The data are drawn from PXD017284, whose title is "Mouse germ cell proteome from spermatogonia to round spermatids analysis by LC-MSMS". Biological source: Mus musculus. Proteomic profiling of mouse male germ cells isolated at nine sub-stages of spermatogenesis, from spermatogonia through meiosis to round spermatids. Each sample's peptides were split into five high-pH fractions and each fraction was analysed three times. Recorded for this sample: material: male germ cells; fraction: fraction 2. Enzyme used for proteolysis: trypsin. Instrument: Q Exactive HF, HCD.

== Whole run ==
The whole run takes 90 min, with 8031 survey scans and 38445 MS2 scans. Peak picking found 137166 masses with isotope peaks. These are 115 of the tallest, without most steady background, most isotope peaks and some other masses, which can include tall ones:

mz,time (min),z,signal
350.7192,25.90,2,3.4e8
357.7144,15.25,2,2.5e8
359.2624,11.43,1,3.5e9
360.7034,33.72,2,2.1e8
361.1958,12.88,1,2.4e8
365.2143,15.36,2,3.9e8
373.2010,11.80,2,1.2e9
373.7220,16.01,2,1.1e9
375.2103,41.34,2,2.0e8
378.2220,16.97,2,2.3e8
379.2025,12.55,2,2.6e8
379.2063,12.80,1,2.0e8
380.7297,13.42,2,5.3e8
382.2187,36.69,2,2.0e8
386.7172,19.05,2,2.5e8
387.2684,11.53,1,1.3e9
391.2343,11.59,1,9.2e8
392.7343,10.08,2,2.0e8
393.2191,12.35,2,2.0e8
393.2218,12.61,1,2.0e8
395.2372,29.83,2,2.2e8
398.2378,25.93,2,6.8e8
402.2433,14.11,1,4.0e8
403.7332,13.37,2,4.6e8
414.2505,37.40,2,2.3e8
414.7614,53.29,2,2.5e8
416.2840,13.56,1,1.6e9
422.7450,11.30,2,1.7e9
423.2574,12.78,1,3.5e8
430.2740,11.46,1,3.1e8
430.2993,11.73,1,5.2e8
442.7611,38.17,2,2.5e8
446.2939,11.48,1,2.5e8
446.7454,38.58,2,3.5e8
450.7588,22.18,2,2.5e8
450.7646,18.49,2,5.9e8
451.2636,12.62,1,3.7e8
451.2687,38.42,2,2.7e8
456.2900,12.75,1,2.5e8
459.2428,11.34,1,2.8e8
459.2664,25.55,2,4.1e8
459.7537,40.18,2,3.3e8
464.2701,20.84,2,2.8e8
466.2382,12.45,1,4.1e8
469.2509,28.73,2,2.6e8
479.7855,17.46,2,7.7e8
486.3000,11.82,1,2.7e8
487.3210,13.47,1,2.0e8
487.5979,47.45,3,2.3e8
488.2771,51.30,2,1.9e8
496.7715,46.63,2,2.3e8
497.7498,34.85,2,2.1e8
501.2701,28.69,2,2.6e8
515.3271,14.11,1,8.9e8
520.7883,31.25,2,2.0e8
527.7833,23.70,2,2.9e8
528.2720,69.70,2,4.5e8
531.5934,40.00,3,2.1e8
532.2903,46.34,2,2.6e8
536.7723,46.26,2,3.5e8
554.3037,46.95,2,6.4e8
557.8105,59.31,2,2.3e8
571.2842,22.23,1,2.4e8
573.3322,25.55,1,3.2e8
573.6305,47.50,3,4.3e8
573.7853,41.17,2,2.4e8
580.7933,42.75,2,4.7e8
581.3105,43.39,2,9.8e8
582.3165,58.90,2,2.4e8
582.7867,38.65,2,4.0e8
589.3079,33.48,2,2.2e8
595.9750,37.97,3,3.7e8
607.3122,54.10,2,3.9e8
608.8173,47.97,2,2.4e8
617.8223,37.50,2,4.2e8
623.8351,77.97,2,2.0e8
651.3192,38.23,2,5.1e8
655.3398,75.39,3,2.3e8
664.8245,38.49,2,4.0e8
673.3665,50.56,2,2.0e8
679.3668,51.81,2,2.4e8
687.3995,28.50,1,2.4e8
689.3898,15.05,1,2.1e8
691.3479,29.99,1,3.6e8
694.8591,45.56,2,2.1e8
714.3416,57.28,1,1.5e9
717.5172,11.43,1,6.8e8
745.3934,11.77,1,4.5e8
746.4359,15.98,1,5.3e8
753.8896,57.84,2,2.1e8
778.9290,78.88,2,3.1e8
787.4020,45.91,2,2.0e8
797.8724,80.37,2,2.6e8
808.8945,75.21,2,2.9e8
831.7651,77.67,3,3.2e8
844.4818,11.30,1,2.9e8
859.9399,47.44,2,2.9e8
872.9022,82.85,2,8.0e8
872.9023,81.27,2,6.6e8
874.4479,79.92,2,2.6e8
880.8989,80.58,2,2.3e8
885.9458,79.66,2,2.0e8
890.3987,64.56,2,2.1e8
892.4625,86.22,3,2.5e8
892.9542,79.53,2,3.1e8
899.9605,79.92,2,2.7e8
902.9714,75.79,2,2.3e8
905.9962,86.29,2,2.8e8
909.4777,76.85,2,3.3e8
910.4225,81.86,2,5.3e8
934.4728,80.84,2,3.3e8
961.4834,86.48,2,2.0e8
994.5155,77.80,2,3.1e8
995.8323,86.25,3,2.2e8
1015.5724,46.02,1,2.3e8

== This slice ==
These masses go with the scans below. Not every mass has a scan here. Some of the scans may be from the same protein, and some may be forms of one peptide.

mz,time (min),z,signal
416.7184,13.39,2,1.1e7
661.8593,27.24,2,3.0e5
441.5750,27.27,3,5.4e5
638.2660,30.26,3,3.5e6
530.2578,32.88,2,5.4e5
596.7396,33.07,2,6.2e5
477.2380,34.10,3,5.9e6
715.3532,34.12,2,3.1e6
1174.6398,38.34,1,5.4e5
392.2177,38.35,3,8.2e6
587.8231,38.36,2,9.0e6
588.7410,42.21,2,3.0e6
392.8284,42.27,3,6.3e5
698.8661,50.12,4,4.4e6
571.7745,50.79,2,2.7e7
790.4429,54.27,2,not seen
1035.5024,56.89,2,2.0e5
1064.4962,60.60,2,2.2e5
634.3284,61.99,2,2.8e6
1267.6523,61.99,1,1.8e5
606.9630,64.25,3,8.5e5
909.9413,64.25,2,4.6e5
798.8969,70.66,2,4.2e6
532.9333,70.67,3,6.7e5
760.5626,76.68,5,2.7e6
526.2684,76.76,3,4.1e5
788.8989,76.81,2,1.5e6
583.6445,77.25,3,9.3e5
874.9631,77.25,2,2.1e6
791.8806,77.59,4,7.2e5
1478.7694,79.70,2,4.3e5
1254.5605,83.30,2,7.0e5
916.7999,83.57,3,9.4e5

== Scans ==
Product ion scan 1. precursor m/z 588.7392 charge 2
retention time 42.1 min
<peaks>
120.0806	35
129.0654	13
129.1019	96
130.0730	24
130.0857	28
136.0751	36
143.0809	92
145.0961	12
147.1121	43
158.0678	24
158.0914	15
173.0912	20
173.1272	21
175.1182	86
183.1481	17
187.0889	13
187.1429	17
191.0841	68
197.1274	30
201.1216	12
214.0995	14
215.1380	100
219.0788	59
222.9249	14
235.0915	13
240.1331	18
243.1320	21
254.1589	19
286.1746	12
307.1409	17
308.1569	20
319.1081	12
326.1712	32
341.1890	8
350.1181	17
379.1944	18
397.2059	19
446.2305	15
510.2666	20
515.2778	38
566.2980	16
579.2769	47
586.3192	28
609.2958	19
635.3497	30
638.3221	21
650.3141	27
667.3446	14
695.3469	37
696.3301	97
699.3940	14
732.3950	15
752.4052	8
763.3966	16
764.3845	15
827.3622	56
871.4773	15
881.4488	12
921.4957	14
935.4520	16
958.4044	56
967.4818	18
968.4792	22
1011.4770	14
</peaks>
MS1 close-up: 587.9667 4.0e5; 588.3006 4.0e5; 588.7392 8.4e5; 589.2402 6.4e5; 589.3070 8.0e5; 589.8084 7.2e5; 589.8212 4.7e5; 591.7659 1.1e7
Sequence: SMMMSYAAER
Posterior probability: 90%
Source protein: Protein SON (Son, Q9QX47)
Peak labels: 136.08 imm Y, 158.09 y1-NH3, 175.12 y1, 191.08 a2, 219.08 b2, 350.12 b3, 446.23 y4, 609.30 y5, 696.33 y6, 827.36 y7, 958.40 y8

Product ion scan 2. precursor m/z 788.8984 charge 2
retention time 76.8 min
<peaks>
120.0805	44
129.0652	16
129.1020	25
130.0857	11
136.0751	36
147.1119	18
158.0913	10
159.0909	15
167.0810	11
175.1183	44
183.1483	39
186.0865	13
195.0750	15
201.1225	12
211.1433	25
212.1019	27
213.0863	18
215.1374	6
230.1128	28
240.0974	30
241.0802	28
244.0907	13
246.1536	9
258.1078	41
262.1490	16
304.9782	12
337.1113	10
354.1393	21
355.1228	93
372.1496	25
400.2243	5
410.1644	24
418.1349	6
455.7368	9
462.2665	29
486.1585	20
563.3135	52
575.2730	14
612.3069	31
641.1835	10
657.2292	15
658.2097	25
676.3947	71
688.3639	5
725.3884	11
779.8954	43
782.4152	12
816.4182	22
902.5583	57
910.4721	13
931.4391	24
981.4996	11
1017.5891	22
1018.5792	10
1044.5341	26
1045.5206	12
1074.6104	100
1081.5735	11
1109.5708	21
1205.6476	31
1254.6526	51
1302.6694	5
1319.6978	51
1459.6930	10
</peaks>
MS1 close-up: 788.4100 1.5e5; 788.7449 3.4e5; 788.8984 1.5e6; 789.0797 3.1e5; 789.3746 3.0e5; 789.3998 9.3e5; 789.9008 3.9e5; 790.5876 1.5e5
Sequence: QENMGDLLLTTVSR
Posterior probability: 99%
Source protein: Pericentrin (Pcnt, P48725)
Peak labels: 158.09 y1-NH3, 175.12 y1, 201.12 int TV, 215.14 int LT, 230.11 a2, 240.10 b2-H2O, 241.08 b2-NH3, 244.09 int EN, 258.11 b2, 262.15 y2, 354.14 b3-H2O, 355.12 b3-NH3, 372.15 b3, 418.13 int NMGD, 462.27 y4, 486.16 b4-NH3, 563.31 y5, 657.23 b6-H2O, 658.21 b6-NH3, 676.39 y6, 779.90 precursor-H2O++, 902.56 y8, 1017.59 y9, 1074.61 y10, 1205.65 y11, 1302.67 y12-NH3, 1319.70 y12

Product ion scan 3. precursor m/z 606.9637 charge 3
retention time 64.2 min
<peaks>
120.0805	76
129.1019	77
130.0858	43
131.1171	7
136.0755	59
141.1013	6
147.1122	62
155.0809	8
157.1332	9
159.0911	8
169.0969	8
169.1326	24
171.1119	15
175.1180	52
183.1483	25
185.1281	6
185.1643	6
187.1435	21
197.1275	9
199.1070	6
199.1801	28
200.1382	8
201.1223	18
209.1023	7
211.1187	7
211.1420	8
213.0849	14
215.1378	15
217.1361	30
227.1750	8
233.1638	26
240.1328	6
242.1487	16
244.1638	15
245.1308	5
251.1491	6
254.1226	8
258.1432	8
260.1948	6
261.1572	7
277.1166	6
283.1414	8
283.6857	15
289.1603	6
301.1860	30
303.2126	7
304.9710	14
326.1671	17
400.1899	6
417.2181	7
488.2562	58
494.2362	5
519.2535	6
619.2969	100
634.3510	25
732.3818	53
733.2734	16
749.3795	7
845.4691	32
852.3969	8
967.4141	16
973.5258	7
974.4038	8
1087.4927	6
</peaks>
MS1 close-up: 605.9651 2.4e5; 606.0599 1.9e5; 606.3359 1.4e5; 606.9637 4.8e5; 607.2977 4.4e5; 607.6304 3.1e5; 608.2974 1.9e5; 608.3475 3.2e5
Sequence: EKEDC[Carbamidomethyl]ALQLLMAQNR
Posterior probability: 98%
Source protein: Pericentrin (Pcnt, P48725)
Peak labels: 175.12 y1, 240.13 b2-H2O, 258.14 b2, 289.16 y2, 400.19 y3-NH3, 417.22 y3, 488.26 y4, 619.30 y5, 732.38 y6, 733.27 b6, 845.47 y7, 973.53 y8, 974.40 b8, 1087.49 b9

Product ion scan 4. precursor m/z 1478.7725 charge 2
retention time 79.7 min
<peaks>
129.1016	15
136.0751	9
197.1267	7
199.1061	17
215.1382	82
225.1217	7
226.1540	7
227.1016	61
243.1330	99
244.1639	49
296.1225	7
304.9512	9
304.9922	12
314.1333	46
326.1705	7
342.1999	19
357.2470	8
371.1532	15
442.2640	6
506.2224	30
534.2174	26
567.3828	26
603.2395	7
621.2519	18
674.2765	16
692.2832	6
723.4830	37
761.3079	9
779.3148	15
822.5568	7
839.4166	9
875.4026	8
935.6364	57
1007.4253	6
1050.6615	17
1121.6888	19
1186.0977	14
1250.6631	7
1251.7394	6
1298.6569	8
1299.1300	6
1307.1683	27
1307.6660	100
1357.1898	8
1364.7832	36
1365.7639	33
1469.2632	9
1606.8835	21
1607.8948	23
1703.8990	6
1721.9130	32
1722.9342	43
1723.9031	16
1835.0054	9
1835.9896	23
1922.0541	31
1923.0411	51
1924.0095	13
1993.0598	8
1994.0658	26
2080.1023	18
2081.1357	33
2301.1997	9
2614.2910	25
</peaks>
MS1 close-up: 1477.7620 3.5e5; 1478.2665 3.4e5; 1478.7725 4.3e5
Sequence: EIVPESGYSASIDEIN[Deamidated]EADLVRPLLPK picked at isotope +1
Posterior probability: 70%
Other candidates: EIVPESGYSASIDEINEADLVRPLLPK picked at isotope +2 (confidence 20%)
Source protein: Protein SON (Son, Q9QX47)
Peak labels for the first candidate: 129.10 y1-H2O, 136.08 imm Y, 197.13 int VP, 199.11 int PE-CO, 215.14 a2, 225.12 b2-H2O, 226.15 y2-H2O, 227.10 int PE, 243.13 b2, 244.16 y2, 296.12 int PES-H2O, 314.13 int PES, 326.17 int VPE, 342.20 b3, 357.25 y3, 371.15 int PESG, 534.22 int PESGY, 567.38 y5, 621.25 int PESGYS, 723.48 y6, 822.56 y7, 875.40 b8, 935.64 y8, 1050.66 y9, 1121.69 y10, 1186.10 y22-NH3++, 1298.66 y24-H2O++, 1299.13 y24-NH3++, 1307.67 y24++, 1357.19 y25++, 1365.76 y12, 1469.26 precursor-H2O++, 1607.89 y14, 1722.93 y15, 1835.99 y16, 1923.04 y17, 1994.07 y18, 2301.20 y21, 2614.29 y24

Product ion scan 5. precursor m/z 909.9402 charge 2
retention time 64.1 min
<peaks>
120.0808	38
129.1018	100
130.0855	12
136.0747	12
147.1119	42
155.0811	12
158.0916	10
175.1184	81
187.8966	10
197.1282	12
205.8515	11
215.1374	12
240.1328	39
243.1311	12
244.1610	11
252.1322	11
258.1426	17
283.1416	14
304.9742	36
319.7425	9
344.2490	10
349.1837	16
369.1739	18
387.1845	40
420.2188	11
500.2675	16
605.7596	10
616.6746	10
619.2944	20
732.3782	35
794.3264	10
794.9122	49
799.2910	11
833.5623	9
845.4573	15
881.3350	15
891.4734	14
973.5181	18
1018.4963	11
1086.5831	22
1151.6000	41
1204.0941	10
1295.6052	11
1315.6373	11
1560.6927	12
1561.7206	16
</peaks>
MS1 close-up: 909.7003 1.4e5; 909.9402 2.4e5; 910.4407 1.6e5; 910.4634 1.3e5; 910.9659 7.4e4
The same neutral mass as scan 3, in a different charge state and at about the same time. The peaks in common include that scan's b2, y1, y5, y6, y7 and y8.
Sequence: EKEDC[Carbamidomethyl]ALQLLMAQNR
Posterior probability: 99%
Source protein: Pericentrin (Pcnt, P48725)
Peak labels: 158.09 y1-NH3, 175.12 y1, 240.13 b2-H2O, 258.14 b2, 369.17 b3-H2O, 387.18 b3, 619.29 y5, 732.38 y6, 845.46 y7, 973.52 y8, 1561.72 y13

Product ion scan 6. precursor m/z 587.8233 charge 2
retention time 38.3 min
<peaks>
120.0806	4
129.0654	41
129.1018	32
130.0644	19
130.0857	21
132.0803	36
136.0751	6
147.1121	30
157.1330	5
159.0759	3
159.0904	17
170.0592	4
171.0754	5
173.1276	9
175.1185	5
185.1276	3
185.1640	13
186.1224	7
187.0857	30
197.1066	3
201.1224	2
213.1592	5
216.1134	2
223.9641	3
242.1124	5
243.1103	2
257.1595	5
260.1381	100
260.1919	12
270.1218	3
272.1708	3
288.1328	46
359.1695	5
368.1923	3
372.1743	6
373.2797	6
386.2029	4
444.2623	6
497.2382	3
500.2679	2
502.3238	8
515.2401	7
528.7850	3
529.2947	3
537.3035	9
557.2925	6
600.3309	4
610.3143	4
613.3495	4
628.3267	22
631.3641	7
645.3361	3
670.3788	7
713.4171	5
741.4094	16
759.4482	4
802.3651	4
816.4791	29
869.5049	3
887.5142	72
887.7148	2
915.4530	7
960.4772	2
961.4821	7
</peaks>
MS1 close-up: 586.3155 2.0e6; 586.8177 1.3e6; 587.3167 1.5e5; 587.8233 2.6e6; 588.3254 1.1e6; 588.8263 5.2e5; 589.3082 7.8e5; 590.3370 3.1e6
Sequence: TWAGKEELLK
Posterior probability: 99%
Source protein: Proteasome adapter and scaffold protein ECM29 (Ecpas, Q6PDI5)
Peak labels: 129.07 int AG, 129.10 y1-H2O, 130.09 y1-NH3, 147.11 y1, 159.09 imm W, 186.12 int GK, 257.16 int AGK, 260.14 a2, 270.12 b2-H2O, 288.13 b2, 359.17 b3, 372.17 int EEL, 373.28 y3, 386.20 int AGKE, 444.26 y8++, 500.27 int KEEL, 502.32 y4, 528.79 y9-NH3++, 537.30 y9++, 613.35 y5-H2O, 631.36 y5, 802.37 b7, 816.48 y7, 869.50 y8-H2O, 887.51 y8, 915.45 b8

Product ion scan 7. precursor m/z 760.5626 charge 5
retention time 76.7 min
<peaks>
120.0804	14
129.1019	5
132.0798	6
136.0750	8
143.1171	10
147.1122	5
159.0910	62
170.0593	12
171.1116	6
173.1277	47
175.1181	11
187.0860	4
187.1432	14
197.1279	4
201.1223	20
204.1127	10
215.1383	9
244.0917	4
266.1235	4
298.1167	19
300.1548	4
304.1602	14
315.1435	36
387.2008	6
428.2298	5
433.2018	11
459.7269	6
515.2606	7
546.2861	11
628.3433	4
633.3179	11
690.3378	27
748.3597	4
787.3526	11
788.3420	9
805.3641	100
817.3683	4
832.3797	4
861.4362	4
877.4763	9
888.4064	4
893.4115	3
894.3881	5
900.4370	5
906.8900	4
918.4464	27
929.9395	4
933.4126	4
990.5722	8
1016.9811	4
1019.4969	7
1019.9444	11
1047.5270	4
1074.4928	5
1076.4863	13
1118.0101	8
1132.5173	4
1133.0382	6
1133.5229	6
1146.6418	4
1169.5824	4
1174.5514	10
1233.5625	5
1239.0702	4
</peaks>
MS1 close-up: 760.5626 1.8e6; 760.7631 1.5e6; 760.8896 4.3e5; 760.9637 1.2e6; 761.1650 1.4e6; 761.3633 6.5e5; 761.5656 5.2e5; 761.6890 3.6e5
Sequence: TVWQLSDSSPVDHSSFHRPEFPELTLN[Deamidated]GSLEER picked at isotope +1
Posterior probability: 90%
Source protein: Protein zwilch homolog (Zwilch, Q8R060)
Peak labels: 120.08 imm F, 159.09 imm W, 173.13 a2, 175.12 y1, 187.14 int LT-CO, 197.13 int PV, 201.12 b2, 215.14 int LT, 304.16 y2, 315.14 int WQ, 387.20 b3, 428.23 int WQL, 433.20 y3, 459.73 y8++, 515.26 b4, 546.29 y4, 628.34 b5, 633.32 y5, 690.34 y6, 787.35 y7-H2O, 788.34 y7-NH3, 805.36 y7, 900.44 y8-H2O, 918.45 y8, 1019.50 y9

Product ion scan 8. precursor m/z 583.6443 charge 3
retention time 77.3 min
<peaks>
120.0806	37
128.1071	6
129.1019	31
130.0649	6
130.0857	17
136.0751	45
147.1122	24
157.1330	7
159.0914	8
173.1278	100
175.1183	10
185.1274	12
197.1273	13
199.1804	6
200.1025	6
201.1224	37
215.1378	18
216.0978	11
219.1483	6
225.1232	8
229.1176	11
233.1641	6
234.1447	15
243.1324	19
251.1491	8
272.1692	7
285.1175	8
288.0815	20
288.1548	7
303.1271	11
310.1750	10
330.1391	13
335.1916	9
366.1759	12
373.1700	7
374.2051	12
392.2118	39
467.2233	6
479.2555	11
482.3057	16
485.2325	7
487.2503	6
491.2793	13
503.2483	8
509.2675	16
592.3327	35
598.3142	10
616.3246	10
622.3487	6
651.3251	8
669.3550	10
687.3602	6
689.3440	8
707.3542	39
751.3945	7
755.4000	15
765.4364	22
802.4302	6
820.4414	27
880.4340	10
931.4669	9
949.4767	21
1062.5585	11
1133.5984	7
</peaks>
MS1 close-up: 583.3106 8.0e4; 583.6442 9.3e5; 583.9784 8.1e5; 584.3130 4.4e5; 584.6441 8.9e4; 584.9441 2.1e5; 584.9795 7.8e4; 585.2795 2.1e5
Sequence: SLSSQLALELDTVGTSK
Posterior probability: 99%
Source protein: Protein SON (Son, Q9QX47)
Peak labels: 129.10 y1-H2O, 130.09 y1-NH3, 147.11 y1, 157.13 int LA-CO, 159.09 y3-H2O++, 173.13 a2, 185.13 int LA, 201.12 b2, 215.14 int LE-CO, 216.10 int SQ, 225.12 int LE-H2O, 229.12 int LD, 234.14 y2, 243.13 int LE, 285.12 int SSQ-H2O, 288.15 b3, 303.13 int SSQ, 335.19 y3, 373.17 int DTVG, 374.21 y4-H2O, 392.21 y4, 485.23 b5-H2O, 491.28 y5, 503.25 b5, 592.33 y6, 598.31 b6-H2O, 616.32 b6, 669.36 b7-H2O, 687.36 b7, 689.34 y7-H2O, 707.35 y7, 802.43 y8-H2O, 820.44 y8, 931.47 y9-H2O, 949.48 y9, 1062.56 y10, 1133.60 y11

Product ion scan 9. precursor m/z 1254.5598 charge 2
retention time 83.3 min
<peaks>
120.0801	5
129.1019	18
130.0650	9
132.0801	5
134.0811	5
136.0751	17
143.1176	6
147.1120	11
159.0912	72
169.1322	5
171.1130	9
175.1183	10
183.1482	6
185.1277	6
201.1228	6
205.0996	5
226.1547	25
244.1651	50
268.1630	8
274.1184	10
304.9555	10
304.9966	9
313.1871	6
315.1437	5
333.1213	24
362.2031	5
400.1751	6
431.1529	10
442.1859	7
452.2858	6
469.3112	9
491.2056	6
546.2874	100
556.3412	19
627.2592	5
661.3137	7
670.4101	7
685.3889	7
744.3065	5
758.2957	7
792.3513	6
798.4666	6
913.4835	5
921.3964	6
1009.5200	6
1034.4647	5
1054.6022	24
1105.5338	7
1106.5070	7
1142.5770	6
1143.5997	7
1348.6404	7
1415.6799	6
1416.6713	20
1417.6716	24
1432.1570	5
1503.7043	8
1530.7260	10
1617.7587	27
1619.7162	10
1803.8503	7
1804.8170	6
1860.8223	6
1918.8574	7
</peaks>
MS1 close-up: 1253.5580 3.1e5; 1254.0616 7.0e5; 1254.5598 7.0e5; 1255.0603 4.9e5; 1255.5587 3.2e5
Sequence: WSWEDWSDC[Carbamidomethyl]LTQDLESPKPK picked at isotope +1
Posterior probability: 99%
Source protein: Nuclear cap-binding protein subunit 1 (Ncbp1, Q3UYV9)
Peak labels: 129.10 y1-H2O, 147.11 y1, 159.09 imm W, 226.15 y2-H2O, 244.17 y2, 274.12 b2, 313.19 int SPK, 431.15 int WED, 442.19 b3-H2O, 452.29 y4-NH3, 469.31 y4, 556.34 y5, 685.39 y6, 798.47 y7, 913.48 y8, 1142.58 y10, 1530.73 y13, 1617.76 y14, 1803.85 y15, 1918.86 y16

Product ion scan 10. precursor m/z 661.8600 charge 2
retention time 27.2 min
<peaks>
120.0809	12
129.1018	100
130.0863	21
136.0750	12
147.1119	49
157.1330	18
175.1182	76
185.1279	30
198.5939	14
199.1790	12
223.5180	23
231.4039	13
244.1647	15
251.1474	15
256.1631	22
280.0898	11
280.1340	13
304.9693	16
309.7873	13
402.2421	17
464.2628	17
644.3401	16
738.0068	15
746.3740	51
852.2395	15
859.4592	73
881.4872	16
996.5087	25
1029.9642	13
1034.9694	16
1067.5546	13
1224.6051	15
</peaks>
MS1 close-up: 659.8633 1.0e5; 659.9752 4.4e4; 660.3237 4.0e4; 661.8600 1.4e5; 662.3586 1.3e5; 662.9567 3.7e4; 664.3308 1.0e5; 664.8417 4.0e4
Sequence: IAAAHLQTDVQR
Posterior probability: 99%
Source protein: Centromere protein O (Cenpo, Q8K015)
Peak labels: 157.13 a2, 175.12 y1, 185.13 b2, 251.15 int HL, 256.16 b3, 402.24 y3, 464.26 b5, 746.37 y6, 859.46 y7, 996.51 y8, 1067.55 y9

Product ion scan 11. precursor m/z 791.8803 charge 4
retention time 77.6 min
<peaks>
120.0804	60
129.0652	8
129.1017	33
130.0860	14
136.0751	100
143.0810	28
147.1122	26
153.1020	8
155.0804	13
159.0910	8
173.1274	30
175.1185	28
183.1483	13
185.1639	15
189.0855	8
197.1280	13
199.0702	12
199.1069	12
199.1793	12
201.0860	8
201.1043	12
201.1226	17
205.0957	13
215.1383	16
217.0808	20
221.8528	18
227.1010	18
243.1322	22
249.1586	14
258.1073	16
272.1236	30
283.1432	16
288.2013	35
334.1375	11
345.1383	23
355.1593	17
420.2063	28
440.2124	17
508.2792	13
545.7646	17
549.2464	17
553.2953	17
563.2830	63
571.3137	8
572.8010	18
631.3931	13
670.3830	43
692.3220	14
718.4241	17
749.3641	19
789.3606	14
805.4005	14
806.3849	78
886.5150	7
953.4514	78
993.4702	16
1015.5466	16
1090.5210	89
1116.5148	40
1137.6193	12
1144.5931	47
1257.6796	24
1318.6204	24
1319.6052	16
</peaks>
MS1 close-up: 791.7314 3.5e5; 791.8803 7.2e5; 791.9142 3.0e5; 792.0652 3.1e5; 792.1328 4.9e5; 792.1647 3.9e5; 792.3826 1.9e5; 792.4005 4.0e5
Sequence: AAELSVVSTSVISEQSEQPMPGMLEPSMTK picked at isotope +1
Posterior probability: 85%
Source protein: Protein SON (Son, Q9QX47)
Peak labels: 129.10 y1-H2O, 130.09 y1-NH3, 143.08 b2, 147.11 y1, 272.12 b3, 345.14 int SEQ, 355.16 int EQP, 545.76 y10++, 553.30 b6-H2O, 563.28 y5, 571.31 b6, 670.38 b7, 692.32 y6, 805.40 y7, 993.47 y9, 1090.52 y10, 1318.62 y12

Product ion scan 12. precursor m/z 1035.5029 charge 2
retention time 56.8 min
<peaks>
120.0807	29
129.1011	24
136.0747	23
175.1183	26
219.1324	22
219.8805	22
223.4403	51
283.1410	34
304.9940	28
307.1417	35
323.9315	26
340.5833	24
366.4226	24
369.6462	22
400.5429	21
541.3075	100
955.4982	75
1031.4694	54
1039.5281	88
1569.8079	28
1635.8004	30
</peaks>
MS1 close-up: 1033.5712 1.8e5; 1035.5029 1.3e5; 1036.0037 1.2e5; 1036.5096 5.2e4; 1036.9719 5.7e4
Sequence: RVIGDNPWTPEQLEQC[Carbamidomethyl]K
Posterior probability: 90%
Source protein: Proteasome adapter and scaffold protein ECM29 (Ecpas, Q6PDI5)
Peak labels: 129.10 y1-H2O, 307.14 y2, 541.31 b5, 1031.47 y8, 1039.53 b9, 1635.80 b14

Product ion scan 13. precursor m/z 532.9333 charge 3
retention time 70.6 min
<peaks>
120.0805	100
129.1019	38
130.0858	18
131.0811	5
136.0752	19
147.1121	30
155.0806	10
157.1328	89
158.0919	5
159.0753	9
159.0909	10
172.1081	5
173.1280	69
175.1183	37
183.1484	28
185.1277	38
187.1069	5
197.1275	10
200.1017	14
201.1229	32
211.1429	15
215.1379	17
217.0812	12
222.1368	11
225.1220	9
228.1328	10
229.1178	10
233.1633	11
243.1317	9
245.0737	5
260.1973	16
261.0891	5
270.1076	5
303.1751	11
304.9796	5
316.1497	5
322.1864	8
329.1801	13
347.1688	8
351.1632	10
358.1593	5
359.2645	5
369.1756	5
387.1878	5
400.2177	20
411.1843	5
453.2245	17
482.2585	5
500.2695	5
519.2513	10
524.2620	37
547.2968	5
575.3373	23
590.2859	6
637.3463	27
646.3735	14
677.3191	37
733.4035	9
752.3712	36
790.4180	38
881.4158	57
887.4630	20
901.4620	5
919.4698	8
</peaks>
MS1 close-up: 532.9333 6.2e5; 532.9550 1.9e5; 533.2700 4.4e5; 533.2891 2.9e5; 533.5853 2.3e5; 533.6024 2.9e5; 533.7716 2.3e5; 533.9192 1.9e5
Sequence: TVQAFMEGSASEVLK
Posterior probability: 99%
Source protein: Spermatogenesis-associated serine-rich protein 2 (Spats2, Q8K1N4)
Peak labels: 120.08 imm F, 129.10 y1-H2O, 130.09 y1-NH3, 147.11 y1, 173.13 a2, 201.12 b2, 260.20 y2, 316.15 int SEV, 329.18 b3, 347.17 int QAF, 359.26 y3, 387.19 int ASEV, 400.22 b4, 575.34 y5, 590.29 y11-H2O++, 646.37 y6, 733.40 y7, 790.42 y8, 901.46 y9-H2O, 919.47 y9

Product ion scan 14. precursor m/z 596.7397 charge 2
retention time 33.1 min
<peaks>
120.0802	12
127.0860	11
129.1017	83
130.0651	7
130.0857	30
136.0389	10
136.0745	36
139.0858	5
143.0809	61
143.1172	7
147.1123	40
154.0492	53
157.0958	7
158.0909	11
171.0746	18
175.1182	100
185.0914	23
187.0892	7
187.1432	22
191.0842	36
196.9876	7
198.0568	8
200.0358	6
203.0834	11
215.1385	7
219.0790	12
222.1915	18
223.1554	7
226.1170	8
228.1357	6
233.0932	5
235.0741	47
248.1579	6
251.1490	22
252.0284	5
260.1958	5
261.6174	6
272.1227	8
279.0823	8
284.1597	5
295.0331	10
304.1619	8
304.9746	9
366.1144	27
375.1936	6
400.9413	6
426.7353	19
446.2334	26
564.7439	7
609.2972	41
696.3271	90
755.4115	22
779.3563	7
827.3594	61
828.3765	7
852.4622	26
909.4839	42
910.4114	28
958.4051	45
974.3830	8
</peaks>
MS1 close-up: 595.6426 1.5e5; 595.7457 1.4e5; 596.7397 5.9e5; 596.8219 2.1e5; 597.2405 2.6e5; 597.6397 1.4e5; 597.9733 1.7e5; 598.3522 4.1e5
Against scan 1, this peptide measures about 16.00 Da heavier. Recurring here: that scan's y1, y4, y5, y6, y7 and y8. Moved by the same mass: that scan's b2 to 235.07, b3 to 366.11.
Sequence: SM[Oxidation]MMSYAAER
Posterior probability: 95%
Source protein: Protein SON (Son, Q9QX47)
Peak labels: 136.07 imm Y, 158.09 y1-NH3, 171.07 b2-CH4SO, 175.12 y1, 235.07 b2, 272.12 int AAE, 304.16 y2, 366.11 b3, 375.19 y3, 446.23 y4, 564.74 precursor-CH4SO++, 609.30 y5, 696.33 y6, 827.36 y7, 958.41 y8

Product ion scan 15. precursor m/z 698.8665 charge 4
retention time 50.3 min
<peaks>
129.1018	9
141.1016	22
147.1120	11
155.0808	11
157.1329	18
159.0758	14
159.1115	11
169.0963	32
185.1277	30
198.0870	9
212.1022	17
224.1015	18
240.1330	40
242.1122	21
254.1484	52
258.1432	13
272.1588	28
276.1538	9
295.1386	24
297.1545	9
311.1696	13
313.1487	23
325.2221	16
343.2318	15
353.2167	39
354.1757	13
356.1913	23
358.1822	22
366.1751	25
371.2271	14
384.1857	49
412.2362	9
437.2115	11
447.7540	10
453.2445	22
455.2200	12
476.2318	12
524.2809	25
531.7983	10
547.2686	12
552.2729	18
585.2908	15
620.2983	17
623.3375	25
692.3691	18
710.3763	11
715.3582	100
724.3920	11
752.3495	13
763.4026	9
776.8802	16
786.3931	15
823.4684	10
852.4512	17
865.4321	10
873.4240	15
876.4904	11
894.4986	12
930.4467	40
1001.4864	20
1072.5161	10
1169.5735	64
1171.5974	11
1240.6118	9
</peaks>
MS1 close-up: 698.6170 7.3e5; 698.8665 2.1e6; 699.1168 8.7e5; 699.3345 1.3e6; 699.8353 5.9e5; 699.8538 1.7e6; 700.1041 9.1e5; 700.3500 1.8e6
Sequence: not identified

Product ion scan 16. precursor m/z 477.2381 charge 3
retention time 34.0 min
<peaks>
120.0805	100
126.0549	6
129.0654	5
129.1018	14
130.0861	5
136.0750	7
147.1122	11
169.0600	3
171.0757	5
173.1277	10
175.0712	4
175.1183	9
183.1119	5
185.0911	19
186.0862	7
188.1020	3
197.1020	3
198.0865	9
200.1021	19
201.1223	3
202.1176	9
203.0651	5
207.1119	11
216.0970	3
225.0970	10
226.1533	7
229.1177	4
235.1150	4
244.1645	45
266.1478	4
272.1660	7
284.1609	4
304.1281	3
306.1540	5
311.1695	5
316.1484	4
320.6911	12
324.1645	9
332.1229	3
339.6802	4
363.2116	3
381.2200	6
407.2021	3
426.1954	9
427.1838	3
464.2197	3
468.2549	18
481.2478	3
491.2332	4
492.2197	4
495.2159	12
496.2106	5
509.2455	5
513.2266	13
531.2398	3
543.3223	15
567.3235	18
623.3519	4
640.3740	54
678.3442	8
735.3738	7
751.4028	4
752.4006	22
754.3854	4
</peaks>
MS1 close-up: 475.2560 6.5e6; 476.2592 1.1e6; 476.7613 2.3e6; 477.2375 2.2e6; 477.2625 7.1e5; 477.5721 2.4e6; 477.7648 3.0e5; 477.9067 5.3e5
Sequence: QSIDSFGQVSHPK
Posterior probability: 99%
Source protein: Spermatogenesis-associated serine-rich protein 2 (Spats2, Q8K1N4)
Peak labels: 120.08 imm F, 129.10 y1-H2O, 130.09 y1-NH3, 147.11 y1, 173.13 int SI-CO, 175.07 int DS-CO, 183.11 int SI-H2O, 186.09 int GQ, 188.10 a2, 197.10 int SH-CO, 198.09 b2-H2O, 201.12 int SI, 203.07 int DS, 216.10 b2, 225.10 int SH, 226.15 y2-H2O, 229.12 int ID, 244.16 y2, 306.15 int VSH-H2O, 311.17 b3-H2O, 316.15 int SID, 324.16 int VSH, 339.68 y6-NH3++, 363.21 y3-H2O, 381.22 y3, 426.20 b4-H2O, 427.18 b4-NH3, 468.25 y4, 513.23 b5-H2O, 531.24 b5, 567.32 y5, 735.37 y7-NH3, 752.40 y7

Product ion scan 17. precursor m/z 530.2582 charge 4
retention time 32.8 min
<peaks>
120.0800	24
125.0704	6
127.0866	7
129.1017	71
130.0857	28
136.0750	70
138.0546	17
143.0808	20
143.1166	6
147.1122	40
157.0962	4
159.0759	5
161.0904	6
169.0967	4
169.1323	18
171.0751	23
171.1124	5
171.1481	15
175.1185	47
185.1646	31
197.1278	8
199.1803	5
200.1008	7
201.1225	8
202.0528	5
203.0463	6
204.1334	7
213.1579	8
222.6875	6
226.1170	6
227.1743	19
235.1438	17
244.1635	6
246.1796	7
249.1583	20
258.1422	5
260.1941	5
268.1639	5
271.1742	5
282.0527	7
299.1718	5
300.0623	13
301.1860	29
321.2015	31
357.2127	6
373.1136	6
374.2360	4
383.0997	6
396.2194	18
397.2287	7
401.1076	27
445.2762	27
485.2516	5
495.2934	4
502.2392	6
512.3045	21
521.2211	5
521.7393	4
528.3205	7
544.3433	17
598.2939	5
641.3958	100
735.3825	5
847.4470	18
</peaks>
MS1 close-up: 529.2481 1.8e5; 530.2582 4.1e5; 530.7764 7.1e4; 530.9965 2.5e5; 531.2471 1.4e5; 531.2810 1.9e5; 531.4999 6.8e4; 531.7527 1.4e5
Sequence: unknown

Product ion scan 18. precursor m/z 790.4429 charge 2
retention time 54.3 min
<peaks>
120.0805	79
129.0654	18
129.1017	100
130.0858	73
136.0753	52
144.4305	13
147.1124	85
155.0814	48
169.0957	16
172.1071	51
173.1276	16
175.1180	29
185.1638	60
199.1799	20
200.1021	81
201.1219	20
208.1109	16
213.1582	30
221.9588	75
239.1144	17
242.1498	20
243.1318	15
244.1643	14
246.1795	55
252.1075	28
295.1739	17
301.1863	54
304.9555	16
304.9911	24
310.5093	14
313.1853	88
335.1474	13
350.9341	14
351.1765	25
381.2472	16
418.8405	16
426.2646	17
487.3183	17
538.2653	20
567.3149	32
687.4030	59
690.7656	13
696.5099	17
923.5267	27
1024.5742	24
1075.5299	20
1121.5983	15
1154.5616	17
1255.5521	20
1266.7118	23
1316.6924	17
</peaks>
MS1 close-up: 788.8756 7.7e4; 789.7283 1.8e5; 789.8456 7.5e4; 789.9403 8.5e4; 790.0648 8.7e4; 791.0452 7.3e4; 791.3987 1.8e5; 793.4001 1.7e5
Sequence: QALLETHVAELQVK picked at isotope +1
Posterior probability: 99%
Source protein: Pericentrin (Pcnt, P48725)
Peak labels: 129.10 y1-H2O, 130.09 y1-NH3, 147.11 y1, 172.11 a2, 200.10 b2, 239.11 int TH, 242.15 int LQ, 243.13 int LE, 246.18 y2, 295.17 b3-H2O, 313.19 b3, 426.26 b4, 487.32 y4, 538.27 b10-NH3++, 687.40 y6, 923.53 y8, 1024.57 y9, 1075.53 b10-NH3, 1266.71 y11, 1316.69 b12-NH3

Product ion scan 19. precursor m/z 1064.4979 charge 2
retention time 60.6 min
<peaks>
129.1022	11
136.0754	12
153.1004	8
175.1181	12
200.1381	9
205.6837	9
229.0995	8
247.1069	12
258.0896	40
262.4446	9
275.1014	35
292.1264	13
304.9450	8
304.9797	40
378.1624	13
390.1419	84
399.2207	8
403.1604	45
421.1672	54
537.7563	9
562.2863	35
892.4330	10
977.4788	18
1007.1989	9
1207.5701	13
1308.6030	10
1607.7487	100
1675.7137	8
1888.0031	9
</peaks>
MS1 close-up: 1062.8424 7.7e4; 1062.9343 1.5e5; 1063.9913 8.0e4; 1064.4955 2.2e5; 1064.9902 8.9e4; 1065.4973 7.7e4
Sequence: EYQVPMATTEGC[Carbamidomethyl]LVASTNR picked at isotope +1
Posterior probability: 90%
Source protein: 3-hydroxy-3-methylglutaryl-coenzyme A reductase (Hmgcr, Q01237)
Peak labels: 136.08 imm Y, 175.12 y1, 229.10 int PM, 275.10 b2-H2O, 292.13 int YQ, 403.16 b3-H2O, 421.17 b3, 977.48 y9, 1207.57 y11, 1308.60 y12, 1607.75 y15

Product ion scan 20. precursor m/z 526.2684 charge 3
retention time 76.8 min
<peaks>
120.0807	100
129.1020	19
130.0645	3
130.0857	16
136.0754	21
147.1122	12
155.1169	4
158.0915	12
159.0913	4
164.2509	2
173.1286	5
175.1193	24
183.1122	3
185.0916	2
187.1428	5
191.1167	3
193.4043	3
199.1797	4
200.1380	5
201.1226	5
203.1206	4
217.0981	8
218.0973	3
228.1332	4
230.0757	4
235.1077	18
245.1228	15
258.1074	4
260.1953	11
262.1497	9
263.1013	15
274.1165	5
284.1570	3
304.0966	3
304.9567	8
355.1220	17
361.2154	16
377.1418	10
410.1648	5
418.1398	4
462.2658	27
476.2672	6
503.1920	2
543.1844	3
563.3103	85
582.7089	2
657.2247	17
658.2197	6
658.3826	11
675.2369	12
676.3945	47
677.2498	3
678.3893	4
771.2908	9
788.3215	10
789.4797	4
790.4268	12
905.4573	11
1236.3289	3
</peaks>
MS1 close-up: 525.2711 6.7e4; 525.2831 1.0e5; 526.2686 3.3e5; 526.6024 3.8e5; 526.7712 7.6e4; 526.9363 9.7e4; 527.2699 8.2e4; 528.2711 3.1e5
The same neutral mass as scan 2, at another charge and at about the same time. Recurring here: scan 2's b2, y1, y2, y4, y5 and y6.
Sequence: QENMGDLLLTTVSR
Posterior probability: 99%
Source protein: Pericentrin (Pcnt, P48725)
Peak labels: 158.09 y1-NH3, 173.13 int TV-CO, 175.12 y1, 183.11 int TV-H2O, 201.12 int TV, 245.12 y2-NH3, 258.11 b2, 262.15 y2, 304.10 int MGD, 355.12 b3-NH3, 361.22 y3, 418.14 int NMGD, 462.27 y4, 503.19 b4, 543.18 b5-NH3, 563.31 y5, 657.22 b6-H2O, 658.38 y6-H2O, 675.24 b6, 676.39 y6, 771.29 b7-NH3, 788.32 b7, 789.48 y7

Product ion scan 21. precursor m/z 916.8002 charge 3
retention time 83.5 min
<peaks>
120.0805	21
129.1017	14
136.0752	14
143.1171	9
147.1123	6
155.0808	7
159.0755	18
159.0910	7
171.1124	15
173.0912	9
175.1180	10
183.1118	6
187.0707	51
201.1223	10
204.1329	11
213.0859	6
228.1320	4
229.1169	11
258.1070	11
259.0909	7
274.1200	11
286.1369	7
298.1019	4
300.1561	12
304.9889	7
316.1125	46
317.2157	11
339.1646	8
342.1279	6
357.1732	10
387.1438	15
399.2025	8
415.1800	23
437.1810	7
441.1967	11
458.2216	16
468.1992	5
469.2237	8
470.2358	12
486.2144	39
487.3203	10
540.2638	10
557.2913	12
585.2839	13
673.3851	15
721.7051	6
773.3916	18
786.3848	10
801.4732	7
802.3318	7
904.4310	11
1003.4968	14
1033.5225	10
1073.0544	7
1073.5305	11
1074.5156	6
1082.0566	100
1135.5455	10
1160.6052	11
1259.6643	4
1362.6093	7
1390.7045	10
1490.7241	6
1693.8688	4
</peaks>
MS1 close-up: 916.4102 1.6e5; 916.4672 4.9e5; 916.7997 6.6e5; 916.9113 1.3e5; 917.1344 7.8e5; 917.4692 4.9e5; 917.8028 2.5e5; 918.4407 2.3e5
Sequence: GEEVAVPPGFAGFVMVTEEKGEGLIGK picked at isotope +1
Posterior probability: 99%
Source protein: Ribonuclease H2 subunit C (Rnaseh2c, Q9CQ18)
Peak labels: 120.08 imm F, 129.10 y1-H2O, 143.12 int VA-CO, 147.11 y1, 155.08 int PG, 159.08 a2, 171.11 int VA, 183.11 int VT-H2O, 187.07 b2, 201.12 int VT, 204.13 y2, 229.12 int EV, 259.09 int EE, 298.10 b3-H2O, 316.11 b3, 317.22 y3, 357.17 int GEGL, 399.20 int PPGF, 415.18 b4, 458.22 a5, 468.20 b5-H2O, 470.24 int PPGFA, 486.21 b5, 487.32 y5, 557.29 a6, 585.28 b6, 673.39 y7, 801.47 y8, 1033.52 y20++, 1073.05 y21-H2O++, 1073.53 y21-NH3++, 1082.06 y21++, 1160.61 y11, 1259.66 y12, 1390.70 y13, 1693.87 y16

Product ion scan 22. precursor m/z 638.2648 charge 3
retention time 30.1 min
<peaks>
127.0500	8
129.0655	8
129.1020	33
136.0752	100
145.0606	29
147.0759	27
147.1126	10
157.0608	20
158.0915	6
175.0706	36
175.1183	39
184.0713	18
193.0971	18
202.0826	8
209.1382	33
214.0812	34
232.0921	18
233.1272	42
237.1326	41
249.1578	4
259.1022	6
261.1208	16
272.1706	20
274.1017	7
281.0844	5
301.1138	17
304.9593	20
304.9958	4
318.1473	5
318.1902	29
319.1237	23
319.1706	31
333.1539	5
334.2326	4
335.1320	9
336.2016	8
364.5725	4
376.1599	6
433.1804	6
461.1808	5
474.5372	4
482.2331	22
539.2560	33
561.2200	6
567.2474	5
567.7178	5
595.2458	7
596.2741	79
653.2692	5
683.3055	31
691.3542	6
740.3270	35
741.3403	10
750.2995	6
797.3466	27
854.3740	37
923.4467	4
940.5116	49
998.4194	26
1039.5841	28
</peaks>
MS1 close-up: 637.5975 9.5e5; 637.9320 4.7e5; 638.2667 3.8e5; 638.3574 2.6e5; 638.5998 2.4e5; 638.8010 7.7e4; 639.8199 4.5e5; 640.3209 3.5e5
Sequence: not identified

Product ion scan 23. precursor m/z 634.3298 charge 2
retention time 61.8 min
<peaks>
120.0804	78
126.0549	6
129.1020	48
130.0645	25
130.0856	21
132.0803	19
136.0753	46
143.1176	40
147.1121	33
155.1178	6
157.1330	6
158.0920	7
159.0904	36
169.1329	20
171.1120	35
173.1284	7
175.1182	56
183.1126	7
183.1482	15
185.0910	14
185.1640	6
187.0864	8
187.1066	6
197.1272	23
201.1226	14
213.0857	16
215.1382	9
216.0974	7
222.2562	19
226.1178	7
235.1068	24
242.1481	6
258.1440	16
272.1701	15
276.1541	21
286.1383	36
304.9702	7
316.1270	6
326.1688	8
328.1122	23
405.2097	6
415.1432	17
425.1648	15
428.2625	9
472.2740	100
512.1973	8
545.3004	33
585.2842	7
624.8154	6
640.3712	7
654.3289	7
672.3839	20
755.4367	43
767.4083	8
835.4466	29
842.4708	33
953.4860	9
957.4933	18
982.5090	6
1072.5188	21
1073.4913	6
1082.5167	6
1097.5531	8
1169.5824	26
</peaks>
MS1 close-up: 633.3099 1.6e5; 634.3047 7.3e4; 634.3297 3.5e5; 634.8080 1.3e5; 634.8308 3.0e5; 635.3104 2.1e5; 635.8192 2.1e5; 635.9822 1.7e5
Sequence: VADFYSLPVEK
Posterior probability: 99%
Source protein: Ubiquitin carboxyl-terminal hydrolase 40 (Usp40, Q8BWR4)
Peak labels: 120.08 imm F, 129.10 y1-H2O, 130.09 y1-NH3, 136.08 imm Y, 143.12 a2, 147.11 y1, 171.11 b2, 258.14 a3, 276.15 y2, 286.14 b3, 326.17 int PVE, 472.27 y4, 672.38 y6, 835.45 y7, 1097.55 y9

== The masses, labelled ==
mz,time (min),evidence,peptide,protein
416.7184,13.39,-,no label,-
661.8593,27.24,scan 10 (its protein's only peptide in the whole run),IAAAHLQTDVQR,Cenpo (rests on one peptide)
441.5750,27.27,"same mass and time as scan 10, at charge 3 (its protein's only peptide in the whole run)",IAAAHLQTDVQR,Cenpo (rests on one peptide)
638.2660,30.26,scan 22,no label,-
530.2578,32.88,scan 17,no label,-
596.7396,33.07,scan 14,SM[Oxidation]MMSYAAER,Son
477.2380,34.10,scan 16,QSIDSFGQVSHPK,Spats2
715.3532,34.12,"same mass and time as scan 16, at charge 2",QSIDSFGQVSHPK,Spats2
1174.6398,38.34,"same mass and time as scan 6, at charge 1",TWAGKEELLK,Ecpas
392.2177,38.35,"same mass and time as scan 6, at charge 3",TWAGKEELLK,Ecpas
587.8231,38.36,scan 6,TWAGKEELLK,Ecpas
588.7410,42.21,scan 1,SMMMSYAAER,Son
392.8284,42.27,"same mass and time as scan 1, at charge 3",SMMMSYAAER,Son
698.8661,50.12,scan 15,no label,-
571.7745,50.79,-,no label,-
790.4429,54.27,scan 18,QALLETHVAELQVK picked at isotope +1,Pcnt
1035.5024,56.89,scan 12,RVIGDNPWTPEQLEQC[Carbamidomethyl]K,Ecpas
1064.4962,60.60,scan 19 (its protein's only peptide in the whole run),EYQVPMATTEGC[Carbamidomethyl]LVASTNR picked at isotope +1,Hmgcr (rests on one peptide)
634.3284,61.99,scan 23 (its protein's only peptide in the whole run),VADFYSLPVEK,Usp40 (rests on one peptide)
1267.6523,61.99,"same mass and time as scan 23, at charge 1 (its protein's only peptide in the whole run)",VADFYSLPVEK,Usp40 (rests on one peptide)
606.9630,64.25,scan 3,EKEDC[Carbamidomethyl]ALQLLMAQNR,Pcnt
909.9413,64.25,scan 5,EKEDC[Carbamidomethyl]ALQLLMAQNR,Pcnt
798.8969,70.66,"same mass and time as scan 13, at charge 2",TVQAFMEGSASEVLK,Spats2
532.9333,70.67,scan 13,TVQAFMEGSASEVLK,Spats2
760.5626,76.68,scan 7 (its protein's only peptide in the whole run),TVWQLSDSSPVDHSSFHRPEFPELTLN[Deamidated]GSLEER picked at isotope +1,Zwilch (rests on one peptide)
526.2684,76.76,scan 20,QENMGDLLLTTVSR,Pcnt
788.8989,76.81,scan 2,QENMGDLLLTTVSR,Pcnt
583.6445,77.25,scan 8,SLSSQLALELDTVGTSK,Son
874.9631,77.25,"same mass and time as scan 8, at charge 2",SLSSQLALELDTVGTSK,Son
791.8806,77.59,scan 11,AAELSVVSTSVISEQSEQPMPGMLEPSMTK picked at isotope +1,Son
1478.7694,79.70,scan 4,EIVPESGYSASIDEIN[Deamidated]EADLVRPLLPK picked at isotope +1 (uncertain),Son
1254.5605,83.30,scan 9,WSWEDWSDC[Carbamidomethyl]LTQDLESPKPK picked at isotope +1,Ncbp1
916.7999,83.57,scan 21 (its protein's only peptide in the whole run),GEEVAVPPGFAGFVMVTEEKGEGLIGK picked at isotope +1,Rnaseh2c (rests on one peptide)

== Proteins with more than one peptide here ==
- Scans 1, 4, 8, 11 and 14: 4 peptides of Protein SON (Son, Q9QX47). These scans cover residues 208-237, 993-1002, 1621-1637 and 1739-1765 of its 2444 residues.
- Scans 2, 3, 5, 18 and 20: 3 peptides of Pericentrin (Pcnt, P48725). These scans cover residues 607-621, 690-703 and 1380-1393 of its 2898 residues.
- Scans 6 and 12: 2 peptides of Proteasome adapter and scaffold protein ECM29 (Ecpas, Q6PDI5). These scans cover residues 223-239 and 1576-1585 of its 1840 residues.
- Scans 13 and 16: 2 peptides of Spermatogenesis-associated serine-rich protein 2 (Spats2, Q8K1N4). These scans cover residues 65-79 and 363-375 of its 545 residues.